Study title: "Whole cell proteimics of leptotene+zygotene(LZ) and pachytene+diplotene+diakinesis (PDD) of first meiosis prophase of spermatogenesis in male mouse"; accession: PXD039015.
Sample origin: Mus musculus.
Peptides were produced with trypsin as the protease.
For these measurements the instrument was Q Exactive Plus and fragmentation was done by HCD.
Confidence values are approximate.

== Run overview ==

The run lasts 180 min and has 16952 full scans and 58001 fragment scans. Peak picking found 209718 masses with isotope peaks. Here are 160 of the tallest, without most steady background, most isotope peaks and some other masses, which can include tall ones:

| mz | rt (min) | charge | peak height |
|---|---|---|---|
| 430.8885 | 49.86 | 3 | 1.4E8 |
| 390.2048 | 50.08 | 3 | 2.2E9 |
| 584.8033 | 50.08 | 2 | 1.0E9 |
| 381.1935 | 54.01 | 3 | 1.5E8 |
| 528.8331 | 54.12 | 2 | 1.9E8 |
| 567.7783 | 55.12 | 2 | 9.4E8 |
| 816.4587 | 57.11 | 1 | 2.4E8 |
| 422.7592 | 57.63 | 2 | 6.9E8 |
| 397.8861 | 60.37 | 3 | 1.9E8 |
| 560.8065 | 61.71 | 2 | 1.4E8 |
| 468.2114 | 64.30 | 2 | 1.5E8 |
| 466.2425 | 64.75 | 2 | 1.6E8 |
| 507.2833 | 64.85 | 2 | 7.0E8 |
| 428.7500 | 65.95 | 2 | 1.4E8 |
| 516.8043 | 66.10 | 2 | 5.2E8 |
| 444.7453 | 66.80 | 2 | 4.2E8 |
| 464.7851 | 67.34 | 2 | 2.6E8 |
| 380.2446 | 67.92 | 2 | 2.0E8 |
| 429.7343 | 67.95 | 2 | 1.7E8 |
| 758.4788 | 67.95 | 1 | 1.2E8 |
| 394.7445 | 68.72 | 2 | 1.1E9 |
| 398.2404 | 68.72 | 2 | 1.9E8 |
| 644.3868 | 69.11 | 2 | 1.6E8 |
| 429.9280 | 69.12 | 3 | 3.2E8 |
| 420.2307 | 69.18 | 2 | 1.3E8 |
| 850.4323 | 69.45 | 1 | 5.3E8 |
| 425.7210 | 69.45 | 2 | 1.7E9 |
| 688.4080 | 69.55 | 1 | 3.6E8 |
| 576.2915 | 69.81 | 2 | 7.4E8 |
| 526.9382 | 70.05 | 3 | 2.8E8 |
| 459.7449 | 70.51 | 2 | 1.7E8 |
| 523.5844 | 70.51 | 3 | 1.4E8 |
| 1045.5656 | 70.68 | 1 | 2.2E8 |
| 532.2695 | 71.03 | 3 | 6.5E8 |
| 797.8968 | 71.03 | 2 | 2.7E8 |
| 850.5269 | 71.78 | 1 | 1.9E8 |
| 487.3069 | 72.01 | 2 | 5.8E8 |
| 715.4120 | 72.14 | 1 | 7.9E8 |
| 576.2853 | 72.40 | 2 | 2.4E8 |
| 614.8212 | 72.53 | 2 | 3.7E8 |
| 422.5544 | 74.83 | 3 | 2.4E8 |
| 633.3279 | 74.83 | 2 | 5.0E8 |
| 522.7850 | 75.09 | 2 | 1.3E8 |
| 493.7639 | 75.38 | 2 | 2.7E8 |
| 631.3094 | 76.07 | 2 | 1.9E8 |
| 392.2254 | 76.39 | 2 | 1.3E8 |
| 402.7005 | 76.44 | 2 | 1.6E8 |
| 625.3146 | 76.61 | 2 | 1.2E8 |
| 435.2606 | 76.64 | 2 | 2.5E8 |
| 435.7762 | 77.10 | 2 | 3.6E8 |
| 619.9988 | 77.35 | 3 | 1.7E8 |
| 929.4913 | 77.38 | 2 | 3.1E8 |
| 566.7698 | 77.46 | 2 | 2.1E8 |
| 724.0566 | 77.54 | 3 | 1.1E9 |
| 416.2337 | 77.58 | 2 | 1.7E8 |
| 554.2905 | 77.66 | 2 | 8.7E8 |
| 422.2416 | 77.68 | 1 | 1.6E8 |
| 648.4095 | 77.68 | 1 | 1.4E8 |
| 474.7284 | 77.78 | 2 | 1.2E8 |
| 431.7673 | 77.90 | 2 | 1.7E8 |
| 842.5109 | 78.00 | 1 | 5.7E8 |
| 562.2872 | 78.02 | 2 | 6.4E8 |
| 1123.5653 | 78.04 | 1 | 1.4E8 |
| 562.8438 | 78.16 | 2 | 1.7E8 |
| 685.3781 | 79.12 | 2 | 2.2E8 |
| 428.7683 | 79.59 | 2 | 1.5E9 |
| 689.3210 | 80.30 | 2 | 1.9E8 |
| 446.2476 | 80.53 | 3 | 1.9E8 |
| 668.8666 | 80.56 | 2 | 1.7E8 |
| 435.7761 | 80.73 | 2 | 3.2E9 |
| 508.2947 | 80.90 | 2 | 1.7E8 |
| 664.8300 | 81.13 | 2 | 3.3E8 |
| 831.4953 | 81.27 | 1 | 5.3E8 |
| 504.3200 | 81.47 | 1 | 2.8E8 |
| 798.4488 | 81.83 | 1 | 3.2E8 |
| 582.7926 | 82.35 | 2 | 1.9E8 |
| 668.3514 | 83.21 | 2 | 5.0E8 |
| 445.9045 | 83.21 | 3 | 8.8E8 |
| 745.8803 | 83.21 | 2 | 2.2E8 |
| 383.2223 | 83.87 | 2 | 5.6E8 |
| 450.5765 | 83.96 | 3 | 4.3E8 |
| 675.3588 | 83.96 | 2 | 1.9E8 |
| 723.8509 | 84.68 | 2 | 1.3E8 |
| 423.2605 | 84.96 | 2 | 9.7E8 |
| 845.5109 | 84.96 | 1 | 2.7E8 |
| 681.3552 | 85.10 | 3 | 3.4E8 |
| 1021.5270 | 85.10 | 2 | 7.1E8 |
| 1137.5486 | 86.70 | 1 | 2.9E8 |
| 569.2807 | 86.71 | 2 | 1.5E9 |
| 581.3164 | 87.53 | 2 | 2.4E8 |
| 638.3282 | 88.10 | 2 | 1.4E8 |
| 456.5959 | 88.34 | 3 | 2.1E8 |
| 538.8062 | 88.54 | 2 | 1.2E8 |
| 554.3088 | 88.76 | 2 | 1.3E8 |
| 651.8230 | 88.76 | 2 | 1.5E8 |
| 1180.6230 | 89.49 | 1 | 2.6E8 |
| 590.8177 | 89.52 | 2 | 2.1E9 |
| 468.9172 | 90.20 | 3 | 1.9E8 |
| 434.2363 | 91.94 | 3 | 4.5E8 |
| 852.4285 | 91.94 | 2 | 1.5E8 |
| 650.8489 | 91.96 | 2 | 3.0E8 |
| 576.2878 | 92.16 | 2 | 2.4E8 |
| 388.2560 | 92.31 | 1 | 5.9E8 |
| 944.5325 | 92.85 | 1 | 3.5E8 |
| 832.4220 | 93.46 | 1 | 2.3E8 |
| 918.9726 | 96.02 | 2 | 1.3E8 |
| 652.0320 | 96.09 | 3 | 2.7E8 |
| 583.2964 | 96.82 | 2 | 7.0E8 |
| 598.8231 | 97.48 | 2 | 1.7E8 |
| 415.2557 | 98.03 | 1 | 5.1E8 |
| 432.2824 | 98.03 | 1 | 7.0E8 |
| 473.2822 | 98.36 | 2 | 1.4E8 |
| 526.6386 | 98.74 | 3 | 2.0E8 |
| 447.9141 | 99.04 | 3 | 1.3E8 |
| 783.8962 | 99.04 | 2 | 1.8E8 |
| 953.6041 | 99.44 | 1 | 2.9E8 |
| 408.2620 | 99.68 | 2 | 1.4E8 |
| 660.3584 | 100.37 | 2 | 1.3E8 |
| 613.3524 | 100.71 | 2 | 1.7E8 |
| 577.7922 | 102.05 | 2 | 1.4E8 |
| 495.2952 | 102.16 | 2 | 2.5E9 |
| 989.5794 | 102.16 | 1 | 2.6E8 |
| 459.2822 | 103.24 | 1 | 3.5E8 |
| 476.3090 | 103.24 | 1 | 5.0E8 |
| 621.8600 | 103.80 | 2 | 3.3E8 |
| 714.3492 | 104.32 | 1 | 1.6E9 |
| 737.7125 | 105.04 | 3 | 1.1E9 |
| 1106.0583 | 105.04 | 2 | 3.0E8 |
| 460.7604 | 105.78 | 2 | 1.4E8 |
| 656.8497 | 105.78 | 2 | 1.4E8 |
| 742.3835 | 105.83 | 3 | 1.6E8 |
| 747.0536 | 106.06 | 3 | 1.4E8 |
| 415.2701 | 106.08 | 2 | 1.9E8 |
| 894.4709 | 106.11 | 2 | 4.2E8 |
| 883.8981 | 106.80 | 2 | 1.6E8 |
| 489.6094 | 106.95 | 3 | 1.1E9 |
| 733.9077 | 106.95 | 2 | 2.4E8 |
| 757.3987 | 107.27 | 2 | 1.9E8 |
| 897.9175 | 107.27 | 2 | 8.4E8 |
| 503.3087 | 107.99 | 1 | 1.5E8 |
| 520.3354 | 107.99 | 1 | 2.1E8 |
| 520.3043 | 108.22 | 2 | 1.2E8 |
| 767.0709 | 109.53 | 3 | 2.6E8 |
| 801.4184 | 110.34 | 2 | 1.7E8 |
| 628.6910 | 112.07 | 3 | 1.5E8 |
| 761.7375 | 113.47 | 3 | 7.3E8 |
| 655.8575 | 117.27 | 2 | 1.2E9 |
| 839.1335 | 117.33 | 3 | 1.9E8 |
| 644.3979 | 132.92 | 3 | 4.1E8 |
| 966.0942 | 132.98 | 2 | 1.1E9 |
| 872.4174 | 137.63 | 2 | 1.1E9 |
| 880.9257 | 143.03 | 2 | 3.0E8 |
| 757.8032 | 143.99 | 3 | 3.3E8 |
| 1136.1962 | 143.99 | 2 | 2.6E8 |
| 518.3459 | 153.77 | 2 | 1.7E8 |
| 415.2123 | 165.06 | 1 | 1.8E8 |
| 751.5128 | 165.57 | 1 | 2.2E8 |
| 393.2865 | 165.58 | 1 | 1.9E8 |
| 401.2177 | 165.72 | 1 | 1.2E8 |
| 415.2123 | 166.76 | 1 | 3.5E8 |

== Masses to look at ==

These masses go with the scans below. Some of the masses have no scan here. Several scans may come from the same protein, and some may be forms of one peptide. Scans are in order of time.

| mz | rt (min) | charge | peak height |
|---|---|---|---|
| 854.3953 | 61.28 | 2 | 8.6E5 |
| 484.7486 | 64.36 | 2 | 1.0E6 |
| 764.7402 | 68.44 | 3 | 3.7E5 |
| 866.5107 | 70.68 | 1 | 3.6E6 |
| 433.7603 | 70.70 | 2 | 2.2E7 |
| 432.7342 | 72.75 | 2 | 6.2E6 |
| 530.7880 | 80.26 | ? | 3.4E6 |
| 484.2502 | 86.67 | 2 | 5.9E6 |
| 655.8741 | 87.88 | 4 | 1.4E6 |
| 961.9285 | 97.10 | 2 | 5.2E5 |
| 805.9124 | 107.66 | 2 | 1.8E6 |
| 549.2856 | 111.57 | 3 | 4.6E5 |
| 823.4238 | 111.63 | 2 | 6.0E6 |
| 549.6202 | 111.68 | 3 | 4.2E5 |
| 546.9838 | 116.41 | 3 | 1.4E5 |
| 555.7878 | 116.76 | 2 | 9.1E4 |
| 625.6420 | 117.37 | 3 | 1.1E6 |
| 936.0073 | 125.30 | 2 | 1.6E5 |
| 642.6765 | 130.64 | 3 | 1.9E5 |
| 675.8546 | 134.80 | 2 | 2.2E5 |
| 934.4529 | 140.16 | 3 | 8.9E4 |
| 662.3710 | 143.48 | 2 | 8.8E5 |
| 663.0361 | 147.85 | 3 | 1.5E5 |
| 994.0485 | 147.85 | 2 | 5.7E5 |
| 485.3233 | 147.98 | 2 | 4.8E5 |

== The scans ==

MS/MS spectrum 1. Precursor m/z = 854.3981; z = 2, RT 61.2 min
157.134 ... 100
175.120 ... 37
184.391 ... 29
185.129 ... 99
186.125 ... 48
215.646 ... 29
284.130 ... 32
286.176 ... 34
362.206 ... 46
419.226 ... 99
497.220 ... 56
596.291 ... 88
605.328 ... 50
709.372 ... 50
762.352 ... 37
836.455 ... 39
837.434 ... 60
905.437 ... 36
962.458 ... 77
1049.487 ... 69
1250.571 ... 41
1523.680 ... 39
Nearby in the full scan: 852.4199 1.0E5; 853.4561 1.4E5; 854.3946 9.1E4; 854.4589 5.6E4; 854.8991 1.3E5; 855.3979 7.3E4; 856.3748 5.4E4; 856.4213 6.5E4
First choice: ALTGDSNSGGQDSVGSQK (0.99)
Protein: FYVE, RhoGEF and PH domain-containing protein 6 (Fgd6, Q69ZL1)
Labelled peaks:
157.134  a2
185.129  b2
419.226  y4
962.458  y10
1049.487  y11
605.328  y6
362.206  y3
1250.571  y13
1523.680  y16
905.437  y9
286.176  b3

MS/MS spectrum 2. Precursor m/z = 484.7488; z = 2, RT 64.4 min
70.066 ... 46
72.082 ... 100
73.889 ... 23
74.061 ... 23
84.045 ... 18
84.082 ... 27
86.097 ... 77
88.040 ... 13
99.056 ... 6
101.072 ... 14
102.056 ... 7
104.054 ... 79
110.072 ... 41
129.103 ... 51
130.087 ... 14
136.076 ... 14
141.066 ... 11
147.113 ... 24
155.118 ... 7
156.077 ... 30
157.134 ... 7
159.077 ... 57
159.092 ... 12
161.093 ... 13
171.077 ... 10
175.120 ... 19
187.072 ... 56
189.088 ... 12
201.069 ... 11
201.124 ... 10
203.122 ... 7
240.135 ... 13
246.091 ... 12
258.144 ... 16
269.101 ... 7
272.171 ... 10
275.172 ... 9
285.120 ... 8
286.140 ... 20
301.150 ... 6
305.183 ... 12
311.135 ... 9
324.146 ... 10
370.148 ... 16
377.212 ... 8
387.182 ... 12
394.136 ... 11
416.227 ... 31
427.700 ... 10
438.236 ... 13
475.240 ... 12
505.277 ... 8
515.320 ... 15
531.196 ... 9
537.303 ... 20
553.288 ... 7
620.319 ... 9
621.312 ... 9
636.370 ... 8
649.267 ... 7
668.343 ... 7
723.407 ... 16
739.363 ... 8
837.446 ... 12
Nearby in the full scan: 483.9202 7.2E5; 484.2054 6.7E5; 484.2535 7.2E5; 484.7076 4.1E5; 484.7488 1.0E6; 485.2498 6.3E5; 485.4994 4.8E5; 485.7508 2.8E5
First choice: MNSVVYQK (0.99)
Protein: Protein PRRC2C (Prrc2c, Q3TLH4)
Labelled peaks:
72.082  imm V
104.054  imm M
129.103  y1-H2O
84.082  imm K-NH3
147.113  y1
537.303  y4
84.045  imm Q-NH3
723.407  y6
258.144  y2-NH3
130.087  y1-NH3
101.072  imm Q
136.076  imm Y
438.236  y3
837.446  y7
246.091  b2
275.172  y2
636.370  y5
301.150  internal NSV

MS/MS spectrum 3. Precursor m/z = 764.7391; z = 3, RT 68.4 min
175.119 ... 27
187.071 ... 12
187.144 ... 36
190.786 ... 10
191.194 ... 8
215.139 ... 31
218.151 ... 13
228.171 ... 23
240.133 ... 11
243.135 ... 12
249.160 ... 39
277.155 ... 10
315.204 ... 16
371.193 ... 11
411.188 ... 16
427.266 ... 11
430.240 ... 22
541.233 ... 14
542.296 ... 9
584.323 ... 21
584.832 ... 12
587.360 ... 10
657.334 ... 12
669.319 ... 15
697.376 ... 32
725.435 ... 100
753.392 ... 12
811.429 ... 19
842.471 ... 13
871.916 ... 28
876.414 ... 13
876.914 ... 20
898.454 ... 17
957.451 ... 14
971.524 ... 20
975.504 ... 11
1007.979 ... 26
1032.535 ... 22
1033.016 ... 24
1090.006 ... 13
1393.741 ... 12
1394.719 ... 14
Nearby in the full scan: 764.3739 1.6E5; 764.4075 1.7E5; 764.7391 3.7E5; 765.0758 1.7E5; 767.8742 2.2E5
First choice: VKDAQQVEPEGQEKPSPAVVR via the M+1 peak (0.75) / VKDAQQ[Deamidated]VEPEGQEKPSPAVVR (0.10)
Deamidation and a 13C precursor both add about 1 Da.
Protein: Protein PRRC2C (Prrc2c, Q3TLH4)
Labelled peaks under the best match:
725.435  y7
697.376  y13++
175.119  y1
228.171  b2
1032.535  y19++
584.323  y11++
811.429  y15++
898.454  b8
315.204  a3
669.319  internal PEGQEK
753.392  y14-NH3++
1393.741  y13
427.266  y8++
542.296  b5

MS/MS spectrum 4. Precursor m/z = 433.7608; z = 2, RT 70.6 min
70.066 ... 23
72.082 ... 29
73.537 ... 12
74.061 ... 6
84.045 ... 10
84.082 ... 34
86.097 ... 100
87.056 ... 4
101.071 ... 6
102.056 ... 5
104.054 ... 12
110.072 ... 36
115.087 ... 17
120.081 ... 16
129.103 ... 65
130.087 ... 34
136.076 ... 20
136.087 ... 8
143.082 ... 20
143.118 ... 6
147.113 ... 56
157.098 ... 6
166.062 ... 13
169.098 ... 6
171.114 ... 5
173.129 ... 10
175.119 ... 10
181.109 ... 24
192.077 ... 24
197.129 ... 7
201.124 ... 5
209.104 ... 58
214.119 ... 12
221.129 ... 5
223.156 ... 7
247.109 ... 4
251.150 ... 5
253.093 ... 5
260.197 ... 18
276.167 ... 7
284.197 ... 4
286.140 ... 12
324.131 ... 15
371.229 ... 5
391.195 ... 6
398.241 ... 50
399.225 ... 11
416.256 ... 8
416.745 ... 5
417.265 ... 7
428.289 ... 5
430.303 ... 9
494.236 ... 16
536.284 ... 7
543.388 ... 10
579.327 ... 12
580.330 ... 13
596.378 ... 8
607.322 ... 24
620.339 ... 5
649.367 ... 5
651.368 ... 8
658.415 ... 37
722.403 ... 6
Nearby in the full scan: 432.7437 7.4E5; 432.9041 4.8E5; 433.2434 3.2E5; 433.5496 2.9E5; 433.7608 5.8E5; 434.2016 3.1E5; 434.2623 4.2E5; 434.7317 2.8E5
First choice: AHDIGLLK (0.99)
Protein: Probable threonine protease PRSS50 (Prss50, Q8BLH5)
Labelled peaks:
86.097  imm L/I
129.103  y1-H2O
209.104  b2
147.113  y1
398.241  y7++
658.415  y6
110.072  imm H
84.082  imm K-NH3
130.087  y1-NH3
181.109  a2
607.322  b6
260.197  y2
494.236  b5
324.131  b3
579.327  a6
286.140  internal DIG
399.225  internal DIGL
543.388  y5
430.303  y4
143.118  internal IG-CO
253.093  internal HD
171.114  internal IG
284.197  internal IGL

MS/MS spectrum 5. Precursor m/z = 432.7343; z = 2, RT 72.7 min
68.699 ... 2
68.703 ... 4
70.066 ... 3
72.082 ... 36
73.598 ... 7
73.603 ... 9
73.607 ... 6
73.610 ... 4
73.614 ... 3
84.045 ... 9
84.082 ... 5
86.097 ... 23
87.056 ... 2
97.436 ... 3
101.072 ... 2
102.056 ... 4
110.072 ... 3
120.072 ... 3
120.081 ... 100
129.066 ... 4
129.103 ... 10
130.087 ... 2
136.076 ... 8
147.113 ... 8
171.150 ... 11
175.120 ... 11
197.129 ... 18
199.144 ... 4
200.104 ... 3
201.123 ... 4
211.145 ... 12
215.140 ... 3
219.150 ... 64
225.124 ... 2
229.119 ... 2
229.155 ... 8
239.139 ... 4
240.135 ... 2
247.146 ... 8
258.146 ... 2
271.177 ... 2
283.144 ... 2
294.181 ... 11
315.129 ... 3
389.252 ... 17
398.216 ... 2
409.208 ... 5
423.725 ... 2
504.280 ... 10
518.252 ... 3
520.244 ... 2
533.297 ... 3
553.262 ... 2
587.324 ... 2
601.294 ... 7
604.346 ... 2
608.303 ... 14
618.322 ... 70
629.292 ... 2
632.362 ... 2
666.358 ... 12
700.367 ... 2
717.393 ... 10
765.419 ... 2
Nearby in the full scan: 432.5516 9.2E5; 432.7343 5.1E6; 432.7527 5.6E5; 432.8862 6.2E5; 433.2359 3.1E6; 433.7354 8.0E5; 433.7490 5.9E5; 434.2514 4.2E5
First choice: FVNDTLR (0.99)
Protein: Spliceosome-associated protein CWC15 homolog (Cwc15, Q9JHS9)
Labelled peaks:
120.081  imm F
618.322  y5
219.150  a2
72.082  imm V
86.097  imm L/I
197.129  internal TL-H2O
389.252  y3
175.120  y1
717.393  y6
504.280  y4
247.146  b2
601.294  y5-NH3
215.140  internal TL
87.056  imm N
271.177  y2-NH3
423.725  parent-H2O++
700.367  y6-NH3

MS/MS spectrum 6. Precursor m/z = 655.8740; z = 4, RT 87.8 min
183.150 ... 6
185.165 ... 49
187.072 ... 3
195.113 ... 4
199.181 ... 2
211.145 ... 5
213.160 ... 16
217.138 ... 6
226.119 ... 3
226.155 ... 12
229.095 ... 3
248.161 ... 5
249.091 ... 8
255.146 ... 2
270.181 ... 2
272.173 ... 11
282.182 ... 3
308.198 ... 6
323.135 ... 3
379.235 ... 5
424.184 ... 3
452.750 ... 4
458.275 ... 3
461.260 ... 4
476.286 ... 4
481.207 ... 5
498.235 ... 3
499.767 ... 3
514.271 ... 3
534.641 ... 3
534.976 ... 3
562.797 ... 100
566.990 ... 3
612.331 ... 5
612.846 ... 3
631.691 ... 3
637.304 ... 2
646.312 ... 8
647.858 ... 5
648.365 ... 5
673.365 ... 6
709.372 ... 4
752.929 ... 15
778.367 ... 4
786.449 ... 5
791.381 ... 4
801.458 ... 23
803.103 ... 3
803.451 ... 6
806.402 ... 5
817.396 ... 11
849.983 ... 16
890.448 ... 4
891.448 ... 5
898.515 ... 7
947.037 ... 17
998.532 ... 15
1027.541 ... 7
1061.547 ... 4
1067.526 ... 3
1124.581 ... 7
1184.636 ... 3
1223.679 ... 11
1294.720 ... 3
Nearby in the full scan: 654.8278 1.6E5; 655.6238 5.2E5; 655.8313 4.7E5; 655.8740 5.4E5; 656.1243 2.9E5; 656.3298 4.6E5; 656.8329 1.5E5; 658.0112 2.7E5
First choice: LVGTNNKPPPPPIAPKPDIGSASVPR via the M+1 peak (0.98)
Protein: FYVE, RhoGEF and PH domain-containing protein 6 (Fgd6, Q69ZL1)
Labelled peaks:
185.165  a2
801.458  y16++
947.037  y19++
213.160  b2
849.983  y17++
752.929  y15++
998.532  y10
226.155  internal KP
1223.679  y12
272.173  y2
898.515  y18++
308.198  internal PPI
183.150  internal PI-CO
673.365  y7
211.145  internal PI
648.365  y13++ iso1
786.449  y8
647.858  y13++
379.235  internal PPIA
195.113  internal PP
476.286  internal PPPIA
452.750  b9-NH3++
461.260  b9++
499.767  y10++
1294.720  y13
458.275  y4
631.691  y19+++
282.182  internal PIA
566.990  y17+++
534.976  y16+++ iso1
229.095  internal NN
803.103  y24+++
534.641  y16+++
270.181  b3
255.146  y2-NH3

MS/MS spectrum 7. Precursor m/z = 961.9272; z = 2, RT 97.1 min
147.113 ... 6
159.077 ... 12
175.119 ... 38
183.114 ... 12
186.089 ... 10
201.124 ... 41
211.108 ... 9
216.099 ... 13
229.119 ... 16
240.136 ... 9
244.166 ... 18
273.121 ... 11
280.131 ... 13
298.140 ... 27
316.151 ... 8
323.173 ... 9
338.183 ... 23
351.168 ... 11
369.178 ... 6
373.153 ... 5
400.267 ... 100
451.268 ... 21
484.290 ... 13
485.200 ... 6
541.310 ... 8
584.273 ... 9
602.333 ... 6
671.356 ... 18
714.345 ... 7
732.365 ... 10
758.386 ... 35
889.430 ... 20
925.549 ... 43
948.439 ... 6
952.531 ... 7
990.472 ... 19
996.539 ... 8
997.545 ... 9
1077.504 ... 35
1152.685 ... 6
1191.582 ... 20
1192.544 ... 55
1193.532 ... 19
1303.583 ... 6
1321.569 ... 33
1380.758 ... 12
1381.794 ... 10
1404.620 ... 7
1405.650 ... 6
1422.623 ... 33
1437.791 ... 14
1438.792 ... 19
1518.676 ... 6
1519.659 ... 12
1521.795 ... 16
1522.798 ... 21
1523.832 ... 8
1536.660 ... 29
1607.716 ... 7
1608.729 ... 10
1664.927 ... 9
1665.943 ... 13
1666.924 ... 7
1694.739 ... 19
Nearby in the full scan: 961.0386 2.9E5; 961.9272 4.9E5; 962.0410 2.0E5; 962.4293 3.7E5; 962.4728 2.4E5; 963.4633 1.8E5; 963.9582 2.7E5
First choice: EVSANTEDSTMSGYLYR (0.99)
Protein: FYVE, RhoGEF and PH domain-containing protein 6 (Fgd6, Q69ZL1)
Labelled peaks:
1192.544  y10
201.124  a2
175.119  y1
758.386  y6
1077.504  y9
1321.569  y11
1422.623  y12
1536.660  y13
298.140  b3-H2O
338.183  y2
451.268  y3
889.430  y7
990.472  y8
1694.739  y15
671.356  y5
229.119  b2
216.099  internal NT
1519.659  y13-NH3
159.077  internal SA
273.121  internal SAN
186.089  internal AN
1608.729  y14 iso1
211.108  b2-H2O
584.273  b6-H2O
316.151  b3
1404.620  y12-H2O
1607.716  y14
1518.676  y13-H2O
1303.583  y11-H2O
369.178  b4-H2O

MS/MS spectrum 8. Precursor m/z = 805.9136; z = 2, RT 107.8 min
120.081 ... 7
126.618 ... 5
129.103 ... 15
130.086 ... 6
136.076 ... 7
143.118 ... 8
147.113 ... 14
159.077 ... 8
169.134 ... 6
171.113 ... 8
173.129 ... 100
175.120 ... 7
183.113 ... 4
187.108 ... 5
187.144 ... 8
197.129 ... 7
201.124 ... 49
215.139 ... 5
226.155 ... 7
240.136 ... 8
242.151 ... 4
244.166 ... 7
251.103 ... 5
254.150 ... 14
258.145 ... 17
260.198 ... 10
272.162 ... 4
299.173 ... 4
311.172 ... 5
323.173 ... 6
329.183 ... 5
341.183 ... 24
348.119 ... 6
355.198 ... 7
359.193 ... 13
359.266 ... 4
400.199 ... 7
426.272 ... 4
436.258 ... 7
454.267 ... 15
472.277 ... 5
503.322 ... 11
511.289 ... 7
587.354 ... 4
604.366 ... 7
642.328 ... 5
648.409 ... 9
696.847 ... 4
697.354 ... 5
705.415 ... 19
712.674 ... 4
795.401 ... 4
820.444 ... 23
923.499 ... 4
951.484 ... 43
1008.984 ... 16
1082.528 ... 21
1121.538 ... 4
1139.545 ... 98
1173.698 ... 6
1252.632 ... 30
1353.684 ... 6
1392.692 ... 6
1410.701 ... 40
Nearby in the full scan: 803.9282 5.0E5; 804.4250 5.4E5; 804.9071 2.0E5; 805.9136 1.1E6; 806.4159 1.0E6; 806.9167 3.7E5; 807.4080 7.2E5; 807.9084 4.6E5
First choice: TVGTLGMMDTTGSVLK (0.99)
Protein: Probable threonine protease PRSS50 (Prss50, Q8BLH5)
Labelled peaks:
173.129  a2
1139.545  y11
201.124  b2
951.484  y9
1410.701  y14
1252.632  y12
341.183  b4-H2O
820.444  y8
1082.528  y10
705.415  y7
258.145  b3
129.103  y1-H2O
454.267  b5-H2O
147.113  y1
254.150  internal GTL-H2O
359.193  b4
503.322  y5
260.198  y2
171.113  internal LG
159.077  internal GT
143.118  internal LG-CO
240.136  b3-H2O
187.144  internal TL-CO
604.366  y6
197.129  internal TL-H2O
511.289  b6-H2O
1392.692  y14-H2O
1353.684  y13
130.086  y1-NH3
697.354  y14-H2O++ iso1
187.108  internal SV
215.139  internal TL
642.328  b7-H2O
329.183  internal GTLG
472.277  b5
183.113  b2-H2O
272.162  internal GTL
359.266  y3
1121.538  y11-H2O
696.847  y14-H2O++

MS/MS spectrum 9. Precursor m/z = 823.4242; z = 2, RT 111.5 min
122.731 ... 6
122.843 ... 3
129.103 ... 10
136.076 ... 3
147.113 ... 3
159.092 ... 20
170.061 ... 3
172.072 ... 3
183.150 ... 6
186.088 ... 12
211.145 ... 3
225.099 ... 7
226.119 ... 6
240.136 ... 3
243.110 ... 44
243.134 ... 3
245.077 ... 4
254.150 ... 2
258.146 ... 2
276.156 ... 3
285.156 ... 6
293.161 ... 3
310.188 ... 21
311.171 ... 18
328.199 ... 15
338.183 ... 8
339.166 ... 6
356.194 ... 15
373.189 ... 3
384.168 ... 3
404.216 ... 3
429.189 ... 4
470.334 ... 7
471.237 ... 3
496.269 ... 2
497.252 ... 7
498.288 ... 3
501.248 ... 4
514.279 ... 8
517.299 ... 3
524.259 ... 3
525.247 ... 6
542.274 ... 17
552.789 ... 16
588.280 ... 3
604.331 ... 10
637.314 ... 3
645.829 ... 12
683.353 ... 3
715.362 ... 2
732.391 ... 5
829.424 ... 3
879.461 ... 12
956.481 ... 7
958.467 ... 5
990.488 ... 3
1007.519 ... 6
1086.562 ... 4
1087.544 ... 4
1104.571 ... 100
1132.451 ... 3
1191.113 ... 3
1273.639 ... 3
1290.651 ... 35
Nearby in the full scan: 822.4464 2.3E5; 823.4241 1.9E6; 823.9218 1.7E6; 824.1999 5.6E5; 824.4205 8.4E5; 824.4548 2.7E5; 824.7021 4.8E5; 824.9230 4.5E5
First choice: ANGIWPQFQSLQEK (0.99)
Protein: Probable threonine protease PRSS50 (Prss50, Q8BLH5)
Labelled peaks:
1104.571  y9
243.110  b3
1290.651  y10
159.092  imm W
542.274  b5
552.789  y9++
328.199  a4
356.194  b4
645.829  y10++
879.461  y7
186.088  b2
129.103  y1-H2O
604.331  y5
514.279  a5
338.183  b4-H2O
225.099  b3-H2O
339.166  b4-NH3
226.119  internal PQ
525.247  b5-NH3
1007.519  y8
285.156  internal NGI
732.391  y6
1087.544  y9-NH3
501.248  internal PQFQ
1086.562  y9-H2O
147.113  y1
517.299  y4
172.072  internal NG
990.488  y8-NH3
404.216  y3
637.314  y10-NH3++
588.280  internal PQFQS
471.237  internal NGIW
276.156  y2
524.259  b5-H2O
373.189  internal PQF
715.362  y6-NH3
258.146  y2-H2O

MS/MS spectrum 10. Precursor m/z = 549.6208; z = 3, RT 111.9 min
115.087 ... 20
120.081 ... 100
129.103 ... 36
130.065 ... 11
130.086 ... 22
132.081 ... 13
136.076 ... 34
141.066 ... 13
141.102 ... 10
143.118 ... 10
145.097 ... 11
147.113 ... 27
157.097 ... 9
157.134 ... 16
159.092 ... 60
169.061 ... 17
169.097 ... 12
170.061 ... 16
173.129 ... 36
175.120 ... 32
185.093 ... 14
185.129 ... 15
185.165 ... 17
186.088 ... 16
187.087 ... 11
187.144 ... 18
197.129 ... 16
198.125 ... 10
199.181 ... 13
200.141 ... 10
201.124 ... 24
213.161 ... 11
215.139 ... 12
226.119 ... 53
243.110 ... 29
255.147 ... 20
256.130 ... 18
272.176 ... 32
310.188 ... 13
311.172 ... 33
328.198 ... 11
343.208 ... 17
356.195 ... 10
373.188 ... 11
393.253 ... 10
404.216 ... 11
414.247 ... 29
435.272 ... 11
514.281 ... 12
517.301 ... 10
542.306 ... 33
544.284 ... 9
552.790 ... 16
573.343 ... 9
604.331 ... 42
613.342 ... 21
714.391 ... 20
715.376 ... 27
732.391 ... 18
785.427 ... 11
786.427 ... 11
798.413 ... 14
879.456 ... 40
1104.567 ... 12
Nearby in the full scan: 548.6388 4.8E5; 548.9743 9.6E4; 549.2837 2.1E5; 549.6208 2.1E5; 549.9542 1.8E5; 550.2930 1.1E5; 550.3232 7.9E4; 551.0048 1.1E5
First choice: ANGIWPQFQSLQEK via the M+1 peak (0.99)
Protein: Probable threonine protease PRSS50 (Prss50, Q8BLH5)
Labelled peaks:
120.081  imm F
159.092  imm W
604.331  y5
879.456  y7
129.103  y1-H2O
243.110  b3
147.113  y1
130.086  y1-NH3
732.391  y6
169.061  b2-NH3
186.088  b2
552.790  y9++
1104.567  y9
373.188  internal PQF
328.198  a4
404.216  y3
356.195  b4
517.301  y4

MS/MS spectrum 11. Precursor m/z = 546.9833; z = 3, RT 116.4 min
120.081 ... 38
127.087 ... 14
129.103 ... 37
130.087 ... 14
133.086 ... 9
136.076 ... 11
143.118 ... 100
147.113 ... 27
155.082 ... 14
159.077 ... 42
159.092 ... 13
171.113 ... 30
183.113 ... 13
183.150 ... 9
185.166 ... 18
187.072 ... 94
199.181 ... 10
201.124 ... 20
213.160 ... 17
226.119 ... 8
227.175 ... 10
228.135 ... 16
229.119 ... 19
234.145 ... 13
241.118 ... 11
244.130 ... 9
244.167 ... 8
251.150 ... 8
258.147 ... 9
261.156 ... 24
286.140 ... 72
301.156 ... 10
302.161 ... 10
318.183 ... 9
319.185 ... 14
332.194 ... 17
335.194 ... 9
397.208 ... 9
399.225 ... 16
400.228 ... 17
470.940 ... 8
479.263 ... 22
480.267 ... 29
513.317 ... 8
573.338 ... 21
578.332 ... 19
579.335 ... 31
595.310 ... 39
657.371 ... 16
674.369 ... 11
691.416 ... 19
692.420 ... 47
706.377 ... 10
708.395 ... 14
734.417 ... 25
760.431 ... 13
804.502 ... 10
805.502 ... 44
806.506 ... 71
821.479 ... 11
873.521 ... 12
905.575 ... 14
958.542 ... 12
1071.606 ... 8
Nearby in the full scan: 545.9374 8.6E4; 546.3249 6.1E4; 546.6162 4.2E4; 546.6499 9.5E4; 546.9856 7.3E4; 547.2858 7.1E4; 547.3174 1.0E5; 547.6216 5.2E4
First choice: GLGPLEIHLLPYTSK via the M+1 peak (0.99)
Protein: FYVE, RhoGEF and PH domain-containing protein 6 (Fgd6, Q69ZL1)
Labelled peaks:
143.118  a2
595.310  y5
129.103  y1-H2O
171.113  b2
147.113  y1
734.417  y13++
400.228  b8-H2O++
228.135  b3
130.087  y1-NH3
708.395  y6
234.145  y2
958.542  y8
241.118  y4-NH3++
821.479  y7
136.076  imm Y
335.194  y3
397.208  internal GPLE
470.940  y12+++
513.317  b10-H2O++

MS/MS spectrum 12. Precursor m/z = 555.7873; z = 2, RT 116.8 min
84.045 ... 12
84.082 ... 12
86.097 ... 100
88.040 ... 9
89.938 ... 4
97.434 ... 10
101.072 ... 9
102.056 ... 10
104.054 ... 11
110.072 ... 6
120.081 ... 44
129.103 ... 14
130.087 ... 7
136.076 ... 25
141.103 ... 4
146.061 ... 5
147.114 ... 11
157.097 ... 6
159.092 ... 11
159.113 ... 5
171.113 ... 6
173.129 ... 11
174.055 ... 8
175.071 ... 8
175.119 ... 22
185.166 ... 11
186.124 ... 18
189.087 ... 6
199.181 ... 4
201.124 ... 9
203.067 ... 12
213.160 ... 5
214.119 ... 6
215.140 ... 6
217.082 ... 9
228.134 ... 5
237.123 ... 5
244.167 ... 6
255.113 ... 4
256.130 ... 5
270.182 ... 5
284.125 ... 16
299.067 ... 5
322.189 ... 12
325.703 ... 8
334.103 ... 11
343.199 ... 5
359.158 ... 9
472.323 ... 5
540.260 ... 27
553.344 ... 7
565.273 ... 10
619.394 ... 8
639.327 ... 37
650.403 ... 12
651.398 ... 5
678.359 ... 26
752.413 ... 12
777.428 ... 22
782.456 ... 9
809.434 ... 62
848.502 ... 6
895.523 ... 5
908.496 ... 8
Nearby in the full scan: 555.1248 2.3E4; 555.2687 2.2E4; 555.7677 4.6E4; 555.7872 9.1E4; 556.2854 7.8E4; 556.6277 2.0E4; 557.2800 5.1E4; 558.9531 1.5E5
First choice: DSVGLVSMFR (0.99)
Protein: Piwi-like protein 2 (Piwil2, Q8CDG1)
Labelled peaks:
86.097  imm L/I
809.434  y7
120.081  imm F
639.327  y5
540.260  y4
175.119  y1
284.125  b3-H2O
129.103  internal VG-CO
752.413  y6
203.067  b2
322.189  y2
104.054  imm M
185.166  internal LV-CO
359.158  b4
88.040  a1
175.071  a2
908.496  y8
171.113  internal GL
157.097  internal VG
270.182  internal VGL
213.160  internal LV

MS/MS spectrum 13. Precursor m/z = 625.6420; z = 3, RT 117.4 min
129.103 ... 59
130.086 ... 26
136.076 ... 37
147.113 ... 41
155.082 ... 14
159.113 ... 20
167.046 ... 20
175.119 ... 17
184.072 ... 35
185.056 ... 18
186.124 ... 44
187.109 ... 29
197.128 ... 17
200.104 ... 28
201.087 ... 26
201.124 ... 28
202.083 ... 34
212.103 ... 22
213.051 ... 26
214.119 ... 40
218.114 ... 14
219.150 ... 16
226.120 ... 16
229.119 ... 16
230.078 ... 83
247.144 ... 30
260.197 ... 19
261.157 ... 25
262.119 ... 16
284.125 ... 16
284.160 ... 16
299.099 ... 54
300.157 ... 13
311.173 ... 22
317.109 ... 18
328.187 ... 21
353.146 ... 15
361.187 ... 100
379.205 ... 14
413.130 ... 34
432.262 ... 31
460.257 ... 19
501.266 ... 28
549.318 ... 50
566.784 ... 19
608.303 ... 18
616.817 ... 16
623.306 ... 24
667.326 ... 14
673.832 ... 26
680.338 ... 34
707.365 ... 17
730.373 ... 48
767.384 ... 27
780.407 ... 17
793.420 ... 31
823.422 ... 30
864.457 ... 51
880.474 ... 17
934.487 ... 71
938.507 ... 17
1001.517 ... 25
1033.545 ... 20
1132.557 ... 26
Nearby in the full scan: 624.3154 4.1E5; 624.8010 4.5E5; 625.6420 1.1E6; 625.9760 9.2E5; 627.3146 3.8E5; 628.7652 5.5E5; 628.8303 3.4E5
First choice: NDSVLDVMHAIYQQNK (0.99)
Protein: Piwi-like protein 2 (Piwil2, Q8CDG1)
Labelled peaks:
230.078  b2
129.103  y1-H2O
299.099  b3-H2O
864.457  y7
730.373  y12++
147.113  y1
136.076  imm Y
680.338  y5
202.083  a2
793.420  y6
823.422  y14++
501.266  y8++
213.051  b2-NH3
130.086  y1-NH3
673.832  y11++
1132.557  y9
261.157  y2
1001.517  y8
328.187  internal VLD
566.784  y9++
317.109  b3

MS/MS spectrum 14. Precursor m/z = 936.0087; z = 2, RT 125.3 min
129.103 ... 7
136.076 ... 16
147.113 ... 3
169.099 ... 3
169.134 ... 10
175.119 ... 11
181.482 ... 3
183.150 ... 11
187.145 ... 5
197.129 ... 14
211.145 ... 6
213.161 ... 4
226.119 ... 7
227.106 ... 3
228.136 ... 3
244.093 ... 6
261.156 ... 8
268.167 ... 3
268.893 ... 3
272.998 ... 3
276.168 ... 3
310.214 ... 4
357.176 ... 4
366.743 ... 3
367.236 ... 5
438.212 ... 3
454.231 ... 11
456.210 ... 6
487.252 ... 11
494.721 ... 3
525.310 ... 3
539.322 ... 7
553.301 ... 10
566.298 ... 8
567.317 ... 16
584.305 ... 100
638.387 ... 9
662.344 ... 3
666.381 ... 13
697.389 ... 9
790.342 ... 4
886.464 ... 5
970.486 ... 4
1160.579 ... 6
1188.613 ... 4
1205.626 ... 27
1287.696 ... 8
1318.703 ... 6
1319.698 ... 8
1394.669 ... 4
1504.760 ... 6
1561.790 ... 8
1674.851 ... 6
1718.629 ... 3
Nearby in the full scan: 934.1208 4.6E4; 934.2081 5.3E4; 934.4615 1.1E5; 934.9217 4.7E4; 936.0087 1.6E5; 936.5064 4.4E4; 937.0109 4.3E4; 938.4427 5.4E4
First choice: VPLGGELPTYFLPPENK (0.99)
Protein: Tetratricopeptide repeat protein 17 (Ttc17, E9PVB5)
Labelled peaks:
584.305  y5
1205.626  y10
136.076  imm Y
567.317  internal PLGGEL
197.129  b2
666.381  b7
454.231  internal PLGGE
487.252  y4
183.150  internal PL-CO
169.134  a2
553.301  b6
697.389  y6
638.387  a7
261.156  y2
1287.696  b12
566.298  y5-H2O
1561.790  y14
1319.698  y11 iso1
129.103  y1-H2O
211.145  internal PL
1504.760  y13
244.093  internal EN
1318.703  y11
1674.851  y15
367.236  b4
886.464  y16++
1188.613  y10-NH3
310.214  b3
357.176  internal LGGE
147.113  y1
268.167  internal PLG
228.136  internal LGG

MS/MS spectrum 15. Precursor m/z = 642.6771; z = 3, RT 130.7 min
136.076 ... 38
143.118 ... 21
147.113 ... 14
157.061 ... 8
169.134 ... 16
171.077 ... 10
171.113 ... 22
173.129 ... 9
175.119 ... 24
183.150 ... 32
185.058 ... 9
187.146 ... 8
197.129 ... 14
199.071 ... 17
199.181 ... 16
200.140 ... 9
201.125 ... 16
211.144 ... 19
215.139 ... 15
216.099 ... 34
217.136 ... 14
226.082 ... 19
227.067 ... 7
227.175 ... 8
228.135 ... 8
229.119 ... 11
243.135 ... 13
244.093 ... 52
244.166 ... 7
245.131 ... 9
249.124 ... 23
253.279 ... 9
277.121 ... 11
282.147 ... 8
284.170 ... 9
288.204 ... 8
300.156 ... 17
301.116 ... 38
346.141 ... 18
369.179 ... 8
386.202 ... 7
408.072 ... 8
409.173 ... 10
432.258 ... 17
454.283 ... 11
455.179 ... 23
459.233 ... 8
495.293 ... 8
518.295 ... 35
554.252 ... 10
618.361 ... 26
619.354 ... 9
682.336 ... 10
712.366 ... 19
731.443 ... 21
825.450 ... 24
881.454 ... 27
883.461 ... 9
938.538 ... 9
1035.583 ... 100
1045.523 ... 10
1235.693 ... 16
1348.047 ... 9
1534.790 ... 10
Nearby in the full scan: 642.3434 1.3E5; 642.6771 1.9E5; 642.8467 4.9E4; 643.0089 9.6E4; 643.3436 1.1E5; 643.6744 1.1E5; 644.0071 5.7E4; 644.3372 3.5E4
First choice: NEGIEFSLPLLEEIGHK via the M+1 peak (0.99)
Protein: Protein downstream neighbor of Son (Donson, Q9QXP4)
Labelled peaks:
1035.583  y9
244.093  b2
301.116  b3
518.295  y9++
216.099  a2
183.150  internal LP-CO
881.454  b16-NH3++
618.361  y11++
825.450  y7
249.124  internal EF-CO
171.113  internal GI
143.118  internal GI-CO
226.082  b2-H2O
712.366  y6
211.144  internal LP
300.156  internal EGI
199.181  internal LL-CO
1235.693  y11
201.125  internal SL
215.139  internal IE-CO
147.113  y1
243.135  internal IE
454.283  y4
277.121  internal EF
938.538  y8
284.170  y2
173.129  internal SL-CO
227.175  internal LL
282.147  internal EGI-H2O
227.067  b2-NH3

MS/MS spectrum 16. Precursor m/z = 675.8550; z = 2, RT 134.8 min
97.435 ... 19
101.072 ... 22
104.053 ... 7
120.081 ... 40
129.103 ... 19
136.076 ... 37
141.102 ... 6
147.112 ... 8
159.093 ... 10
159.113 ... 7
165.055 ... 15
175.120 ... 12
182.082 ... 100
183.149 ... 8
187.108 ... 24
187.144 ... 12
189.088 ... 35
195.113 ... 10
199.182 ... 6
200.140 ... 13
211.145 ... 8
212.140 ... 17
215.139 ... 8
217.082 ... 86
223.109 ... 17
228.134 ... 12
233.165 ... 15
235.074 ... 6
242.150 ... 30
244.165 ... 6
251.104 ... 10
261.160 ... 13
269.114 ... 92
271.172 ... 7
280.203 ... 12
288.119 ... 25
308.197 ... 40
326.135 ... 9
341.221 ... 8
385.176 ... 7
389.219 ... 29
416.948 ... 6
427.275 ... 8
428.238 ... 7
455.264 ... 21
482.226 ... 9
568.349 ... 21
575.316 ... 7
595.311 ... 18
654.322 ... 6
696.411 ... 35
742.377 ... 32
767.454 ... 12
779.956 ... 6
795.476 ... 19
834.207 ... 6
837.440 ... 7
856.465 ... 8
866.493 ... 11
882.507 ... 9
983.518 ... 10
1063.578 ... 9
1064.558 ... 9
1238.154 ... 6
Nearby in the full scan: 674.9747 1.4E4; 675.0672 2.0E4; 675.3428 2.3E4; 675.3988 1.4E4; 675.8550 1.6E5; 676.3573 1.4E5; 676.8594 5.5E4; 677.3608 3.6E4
First choice: SEAPPIFLQVSY (0.99)
Protein: Probable threonine protease PRSS50 (Prss50, Q8BLH5)
Labelled peaks:
182.082  y1
269.114  y2
217.082  b2
308.197  internal PPI
120.081  imm F
136.076  imm Y
189.088  a2
696.411  internal PPIFLQ
742.377  b7
242.150  internal LQ
389.219  internal FLQ
288.119  b3
187.108  internal VS
101.072  imm Q
568.349  internal PPIFL
455.264  internal PPIF
595.311  b6
233.165  internal IF-CO
200.140  internal QV-CO
261.160  internal IF
228.134  internal QV
251.104  y2-H2O
195.113  internal PP
983.518  b9
1063.578  y9
482.226  b5
211.145  internal PI
341.221  internal LQV
183.149  internal PI-CO
159.113  internal VS-CO
385.176  b4

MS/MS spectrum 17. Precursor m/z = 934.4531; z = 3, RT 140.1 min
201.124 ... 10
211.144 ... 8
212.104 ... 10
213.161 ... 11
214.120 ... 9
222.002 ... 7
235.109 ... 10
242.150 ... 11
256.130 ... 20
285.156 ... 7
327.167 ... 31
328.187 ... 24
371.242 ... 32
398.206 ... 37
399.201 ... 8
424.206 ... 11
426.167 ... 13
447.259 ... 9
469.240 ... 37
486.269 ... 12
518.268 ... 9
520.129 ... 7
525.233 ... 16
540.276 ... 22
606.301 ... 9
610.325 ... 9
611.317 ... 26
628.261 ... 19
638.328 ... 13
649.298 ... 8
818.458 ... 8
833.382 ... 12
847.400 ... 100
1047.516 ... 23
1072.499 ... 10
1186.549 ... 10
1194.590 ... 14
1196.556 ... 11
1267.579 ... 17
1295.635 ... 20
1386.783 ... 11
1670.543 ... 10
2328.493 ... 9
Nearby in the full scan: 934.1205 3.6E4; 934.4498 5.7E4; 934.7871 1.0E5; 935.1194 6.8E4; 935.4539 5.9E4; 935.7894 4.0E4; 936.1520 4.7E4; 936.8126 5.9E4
First choice: IVDFYPEDTNALQTFSIPTMEVDR (0.90)
Protein: Nuclear receptor 2C2-associated protein (Nr2c2ap, Q3TV70)
Labelled peaks:
847.400  y7
328.187  b3
1047.516  y9
1295.635  y11
628.261  internal PEDTNA
525.233  internal VDFY
1194.590  y10
638.328  b5
426.167  internal DFY
424.206  y7++
213.161  b2
610.325  a5
649.298  y5

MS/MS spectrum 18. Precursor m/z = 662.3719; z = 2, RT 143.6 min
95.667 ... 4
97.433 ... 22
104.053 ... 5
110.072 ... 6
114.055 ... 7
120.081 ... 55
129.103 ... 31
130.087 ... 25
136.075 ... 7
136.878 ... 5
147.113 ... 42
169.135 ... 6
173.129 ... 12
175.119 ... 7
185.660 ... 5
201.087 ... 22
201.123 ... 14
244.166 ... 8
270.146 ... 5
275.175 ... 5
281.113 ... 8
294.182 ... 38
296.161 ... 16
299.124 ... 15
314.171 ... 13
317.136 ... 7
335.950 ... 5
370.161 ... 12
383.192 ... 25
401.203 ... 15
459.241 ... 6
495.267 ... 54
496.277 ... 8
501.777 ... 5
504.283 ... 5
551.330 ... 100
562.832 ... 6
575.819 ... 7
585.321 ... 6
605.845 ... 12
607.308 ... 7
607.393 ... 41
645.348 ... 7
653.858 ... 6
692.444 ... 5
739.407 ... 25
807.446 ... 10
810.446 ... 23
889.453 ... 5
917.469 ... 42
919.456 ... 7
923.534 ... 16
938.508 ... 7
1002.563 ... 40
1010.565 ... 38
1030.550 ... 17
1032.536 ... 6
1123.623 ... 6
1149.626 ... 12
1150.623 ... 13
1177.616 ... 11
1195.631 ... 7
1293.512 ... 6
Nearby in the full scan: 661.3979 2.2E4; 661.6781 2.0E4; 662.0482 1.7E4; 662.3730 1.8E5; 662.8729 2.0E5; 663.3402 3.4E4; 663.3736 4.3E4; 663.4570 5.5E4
First choice: KFDLLLDGQFK (0.75) / other (0.25)
Protein: Lipoyl amidotransferase LIPT1, mitochondrial (Lipt1, Q8VCM4), if the peptide is right
Labelled peaks:
120.081  imm F
147.113  y1
1002.563  a9
294.182  y2
129.103  y1-H2O
130.087  y1-NH3
1030.550  b9
1150.623  a10 iso1
1149.626  a10
1177.616  b10
1195.631  y10
653.858  parent-NH3++
504.283  b4

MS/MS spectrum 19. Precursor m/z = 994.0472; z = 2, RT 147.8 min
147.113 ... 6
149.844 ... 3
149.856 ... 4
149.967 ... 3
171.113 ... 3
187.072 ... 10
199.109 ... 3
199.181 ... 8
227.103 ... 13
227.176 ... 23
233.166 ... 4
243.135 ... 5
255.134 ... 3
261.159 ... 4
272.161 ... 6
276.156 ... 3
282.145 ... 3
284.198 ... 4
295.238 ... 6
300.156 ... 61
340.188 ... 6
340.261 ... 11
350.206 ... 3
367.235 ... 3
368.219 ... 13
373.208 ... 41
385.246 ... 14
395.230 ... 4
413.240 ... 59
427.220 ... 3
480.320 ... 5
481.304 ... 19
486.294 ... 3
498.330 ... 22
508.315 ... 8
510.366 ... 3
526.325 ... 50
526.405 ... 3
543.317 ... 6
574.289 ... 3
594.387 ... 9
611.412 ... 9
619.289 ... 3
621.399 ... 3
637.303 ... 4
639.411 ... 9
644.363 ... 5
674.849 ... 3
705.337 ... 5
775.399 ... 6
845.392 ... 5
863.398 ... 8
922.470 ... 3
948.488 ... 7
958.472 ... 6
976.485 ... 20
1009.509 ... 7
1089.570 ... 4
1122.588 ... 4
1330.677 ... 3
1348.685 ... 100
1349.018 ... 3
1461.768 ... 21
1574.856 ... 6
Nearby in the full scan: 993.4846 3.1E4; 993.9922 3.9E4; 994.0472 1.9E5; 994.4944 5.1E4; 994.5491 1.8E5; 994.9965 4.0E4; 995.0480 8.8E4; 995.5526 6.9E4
First choice: GEILLLPELSFMTGIPEK (0.99)
Protein: Piwi-like protein 2 (Piwil2, Q8CDG1)
Labelled peaks:
1348.685  y12
300.156  b3
413.240  b4
526.325  b5
373.208  y3
227.176  internal IL
498.330  a5
1461.768  y13
385.246  a4
227.103  internal PE
340.261  internal ILL
187.072  b2
639.411  b6
611.412  a6
199.181  internal IL-CO
508.315  b5-H2O
1009.509  y9
1574.856  y14
775.399  y7
543.317  y5
340.188  internal LPE
272.161  a3
147.113  y1
243.135  internal EI
644.363  y6
395.230  b4-H2O
1122.588  y10
922.470  y8
674.849  y12++
199.109  internal PE-CO
574.289  internal PELSF
282.145  b3-H2O
171.113  internal GI
486.294  y4
276.156  y2
621.399  b6-H2O
427.220  internal PELS
1330.677  y12-H2O

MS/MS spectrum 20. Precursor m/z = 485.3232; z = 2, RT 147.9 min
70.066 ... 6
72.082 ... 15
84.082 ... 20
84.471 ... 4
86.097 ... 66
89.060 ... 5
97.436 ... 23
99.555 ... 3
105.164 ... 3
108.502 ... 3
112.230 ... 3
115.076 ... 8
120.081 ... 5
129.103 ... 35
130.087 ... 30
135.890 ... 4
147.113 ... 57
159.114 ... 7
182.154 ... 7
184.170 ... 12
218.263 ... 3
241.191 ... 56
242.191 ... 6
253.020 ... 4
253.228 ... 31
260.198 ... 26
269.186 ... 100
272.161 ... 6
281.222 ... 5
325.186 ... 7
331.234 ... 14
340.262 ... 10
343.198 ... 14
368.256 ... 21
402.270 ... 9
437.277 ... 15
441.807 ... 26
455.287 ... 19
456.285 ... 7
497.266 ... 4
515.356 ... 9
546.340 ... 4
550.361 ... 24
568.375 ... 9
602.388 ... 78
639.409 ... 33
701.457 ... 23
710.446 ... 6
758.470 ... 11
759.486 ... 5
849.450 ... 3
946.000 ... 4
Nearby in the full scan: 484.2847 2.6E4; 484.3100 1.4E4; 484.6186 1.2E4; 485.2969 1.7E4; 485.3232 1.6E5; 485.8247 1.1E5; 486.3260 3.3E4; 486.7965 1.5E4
First choice: unknown

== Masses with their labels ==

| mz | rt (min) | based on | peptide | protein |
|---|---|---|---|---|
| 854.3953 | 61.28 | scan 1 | ALTGDSNSGGQDSVGSQK | Fgd6 |
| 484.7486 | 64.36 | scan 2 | MNSVVYQK | Prrc2c |
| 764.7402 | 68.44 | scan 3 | VKDAQQVEPEGQEKPSPAVVR via the M+1 peak (uncertain) | Prrc2c |
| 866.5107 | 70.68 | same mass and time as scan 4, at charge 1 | AHDIGLLK | Prss50 |
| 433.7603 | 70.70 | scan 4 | AHDIGLLK | Prss50 |
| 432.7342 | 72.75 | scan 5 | FVNDTLR | Cwc15 |
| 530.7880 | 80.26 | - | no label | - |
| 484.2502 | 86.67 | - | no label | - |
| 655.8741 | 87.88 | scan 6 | LVGTNNKPPPPPIAPKPDIGSASVPR via the M+1 peak | Fgd6 |
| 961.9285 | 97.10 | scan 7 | EVSANTEDSTMSGYLYR | Fgd6 |
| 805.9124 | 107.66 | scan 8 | TVGTLGMMDTTGSVLK | Prss50 |
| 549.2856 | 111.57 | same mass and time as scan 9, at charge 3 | ANGIWPQFQSLQEK | Prss50 |
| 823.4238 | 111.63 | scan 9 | ANGIWPQFQSLQEK | Prss50 |
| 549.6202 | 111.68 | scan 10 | ANGIWPQFQSLQEK via the M+1 peak | Prss50 |
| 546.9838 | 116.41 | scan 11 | GLGPLEIHLLPYTSK via the M+1 peak | Fgd6 |
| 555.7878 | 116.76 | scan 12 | DSVGLVSMFR | Piwil2 |
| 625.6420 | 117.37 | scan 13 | NDSVLDVMHAIYQQNK | Piwil2 |
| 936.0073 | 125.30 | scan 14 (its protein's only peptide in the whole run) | VPLGGELPTYFLPPENK | Ttc17 (rests on one peptide) |
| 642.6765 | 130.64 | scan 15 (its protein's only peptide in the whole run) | NEGIEFSLPLLEEIGHK via the M+1 peak | Donson (rests on one peptide) |
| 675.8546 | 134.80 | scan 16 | SEAPPIFLQVSY | Prss50 |
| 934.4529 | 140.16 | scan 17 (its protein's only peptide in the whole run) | IVDFYPEDTNALQTFSIPTMEVDR | Nr2c2ap (rests on one peptide) |
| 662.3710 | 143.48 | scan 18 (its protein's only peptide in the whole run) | KFDLLLDGQFK (uncertain) | Lipt1, if the peptide is right (rests on one peptide) |
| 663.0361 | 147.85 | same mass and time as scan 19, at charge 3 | GEILLLPELSFMTGIPEK | Piwil2 |
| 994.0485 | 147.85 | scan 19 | GEILLLPELSFMTGIPEK | Piwil2 |
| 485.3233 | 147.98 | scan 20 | no label | - |

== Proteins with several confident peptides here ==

- Scans 1, 6, 7 and 11: 4 peptides of FYVE, RhoGEF and PH domain-containing protein 6 (Fgd6, Q69ZL1). These scans cover residues 18-43, 288-302, 378-395 and 1295-1311 of its 1399 residues.
- Scans 2 and 3: 2 peptides of Protein PRRC2C (Prrc2c, Q3TLH4). These scans cover residues 2080-2100 and 2654-2661 of its 2846 residues.
- Scans 4, 8, 9, 10 and 16: 4 peptides of Probable threonine protease PRSS50 (Prss50, Q8BLH5). These scans cover residues 133-148, 258-265, 304-317 and 391-402 of its 439 residues.
- Scans 12, 13 and 19: 3 peptides of Piwi-like protein 2 (Piwil2, Q8CDG1). These scans cover residues 65-74, 385-400 and 487-504 of its 971 residues.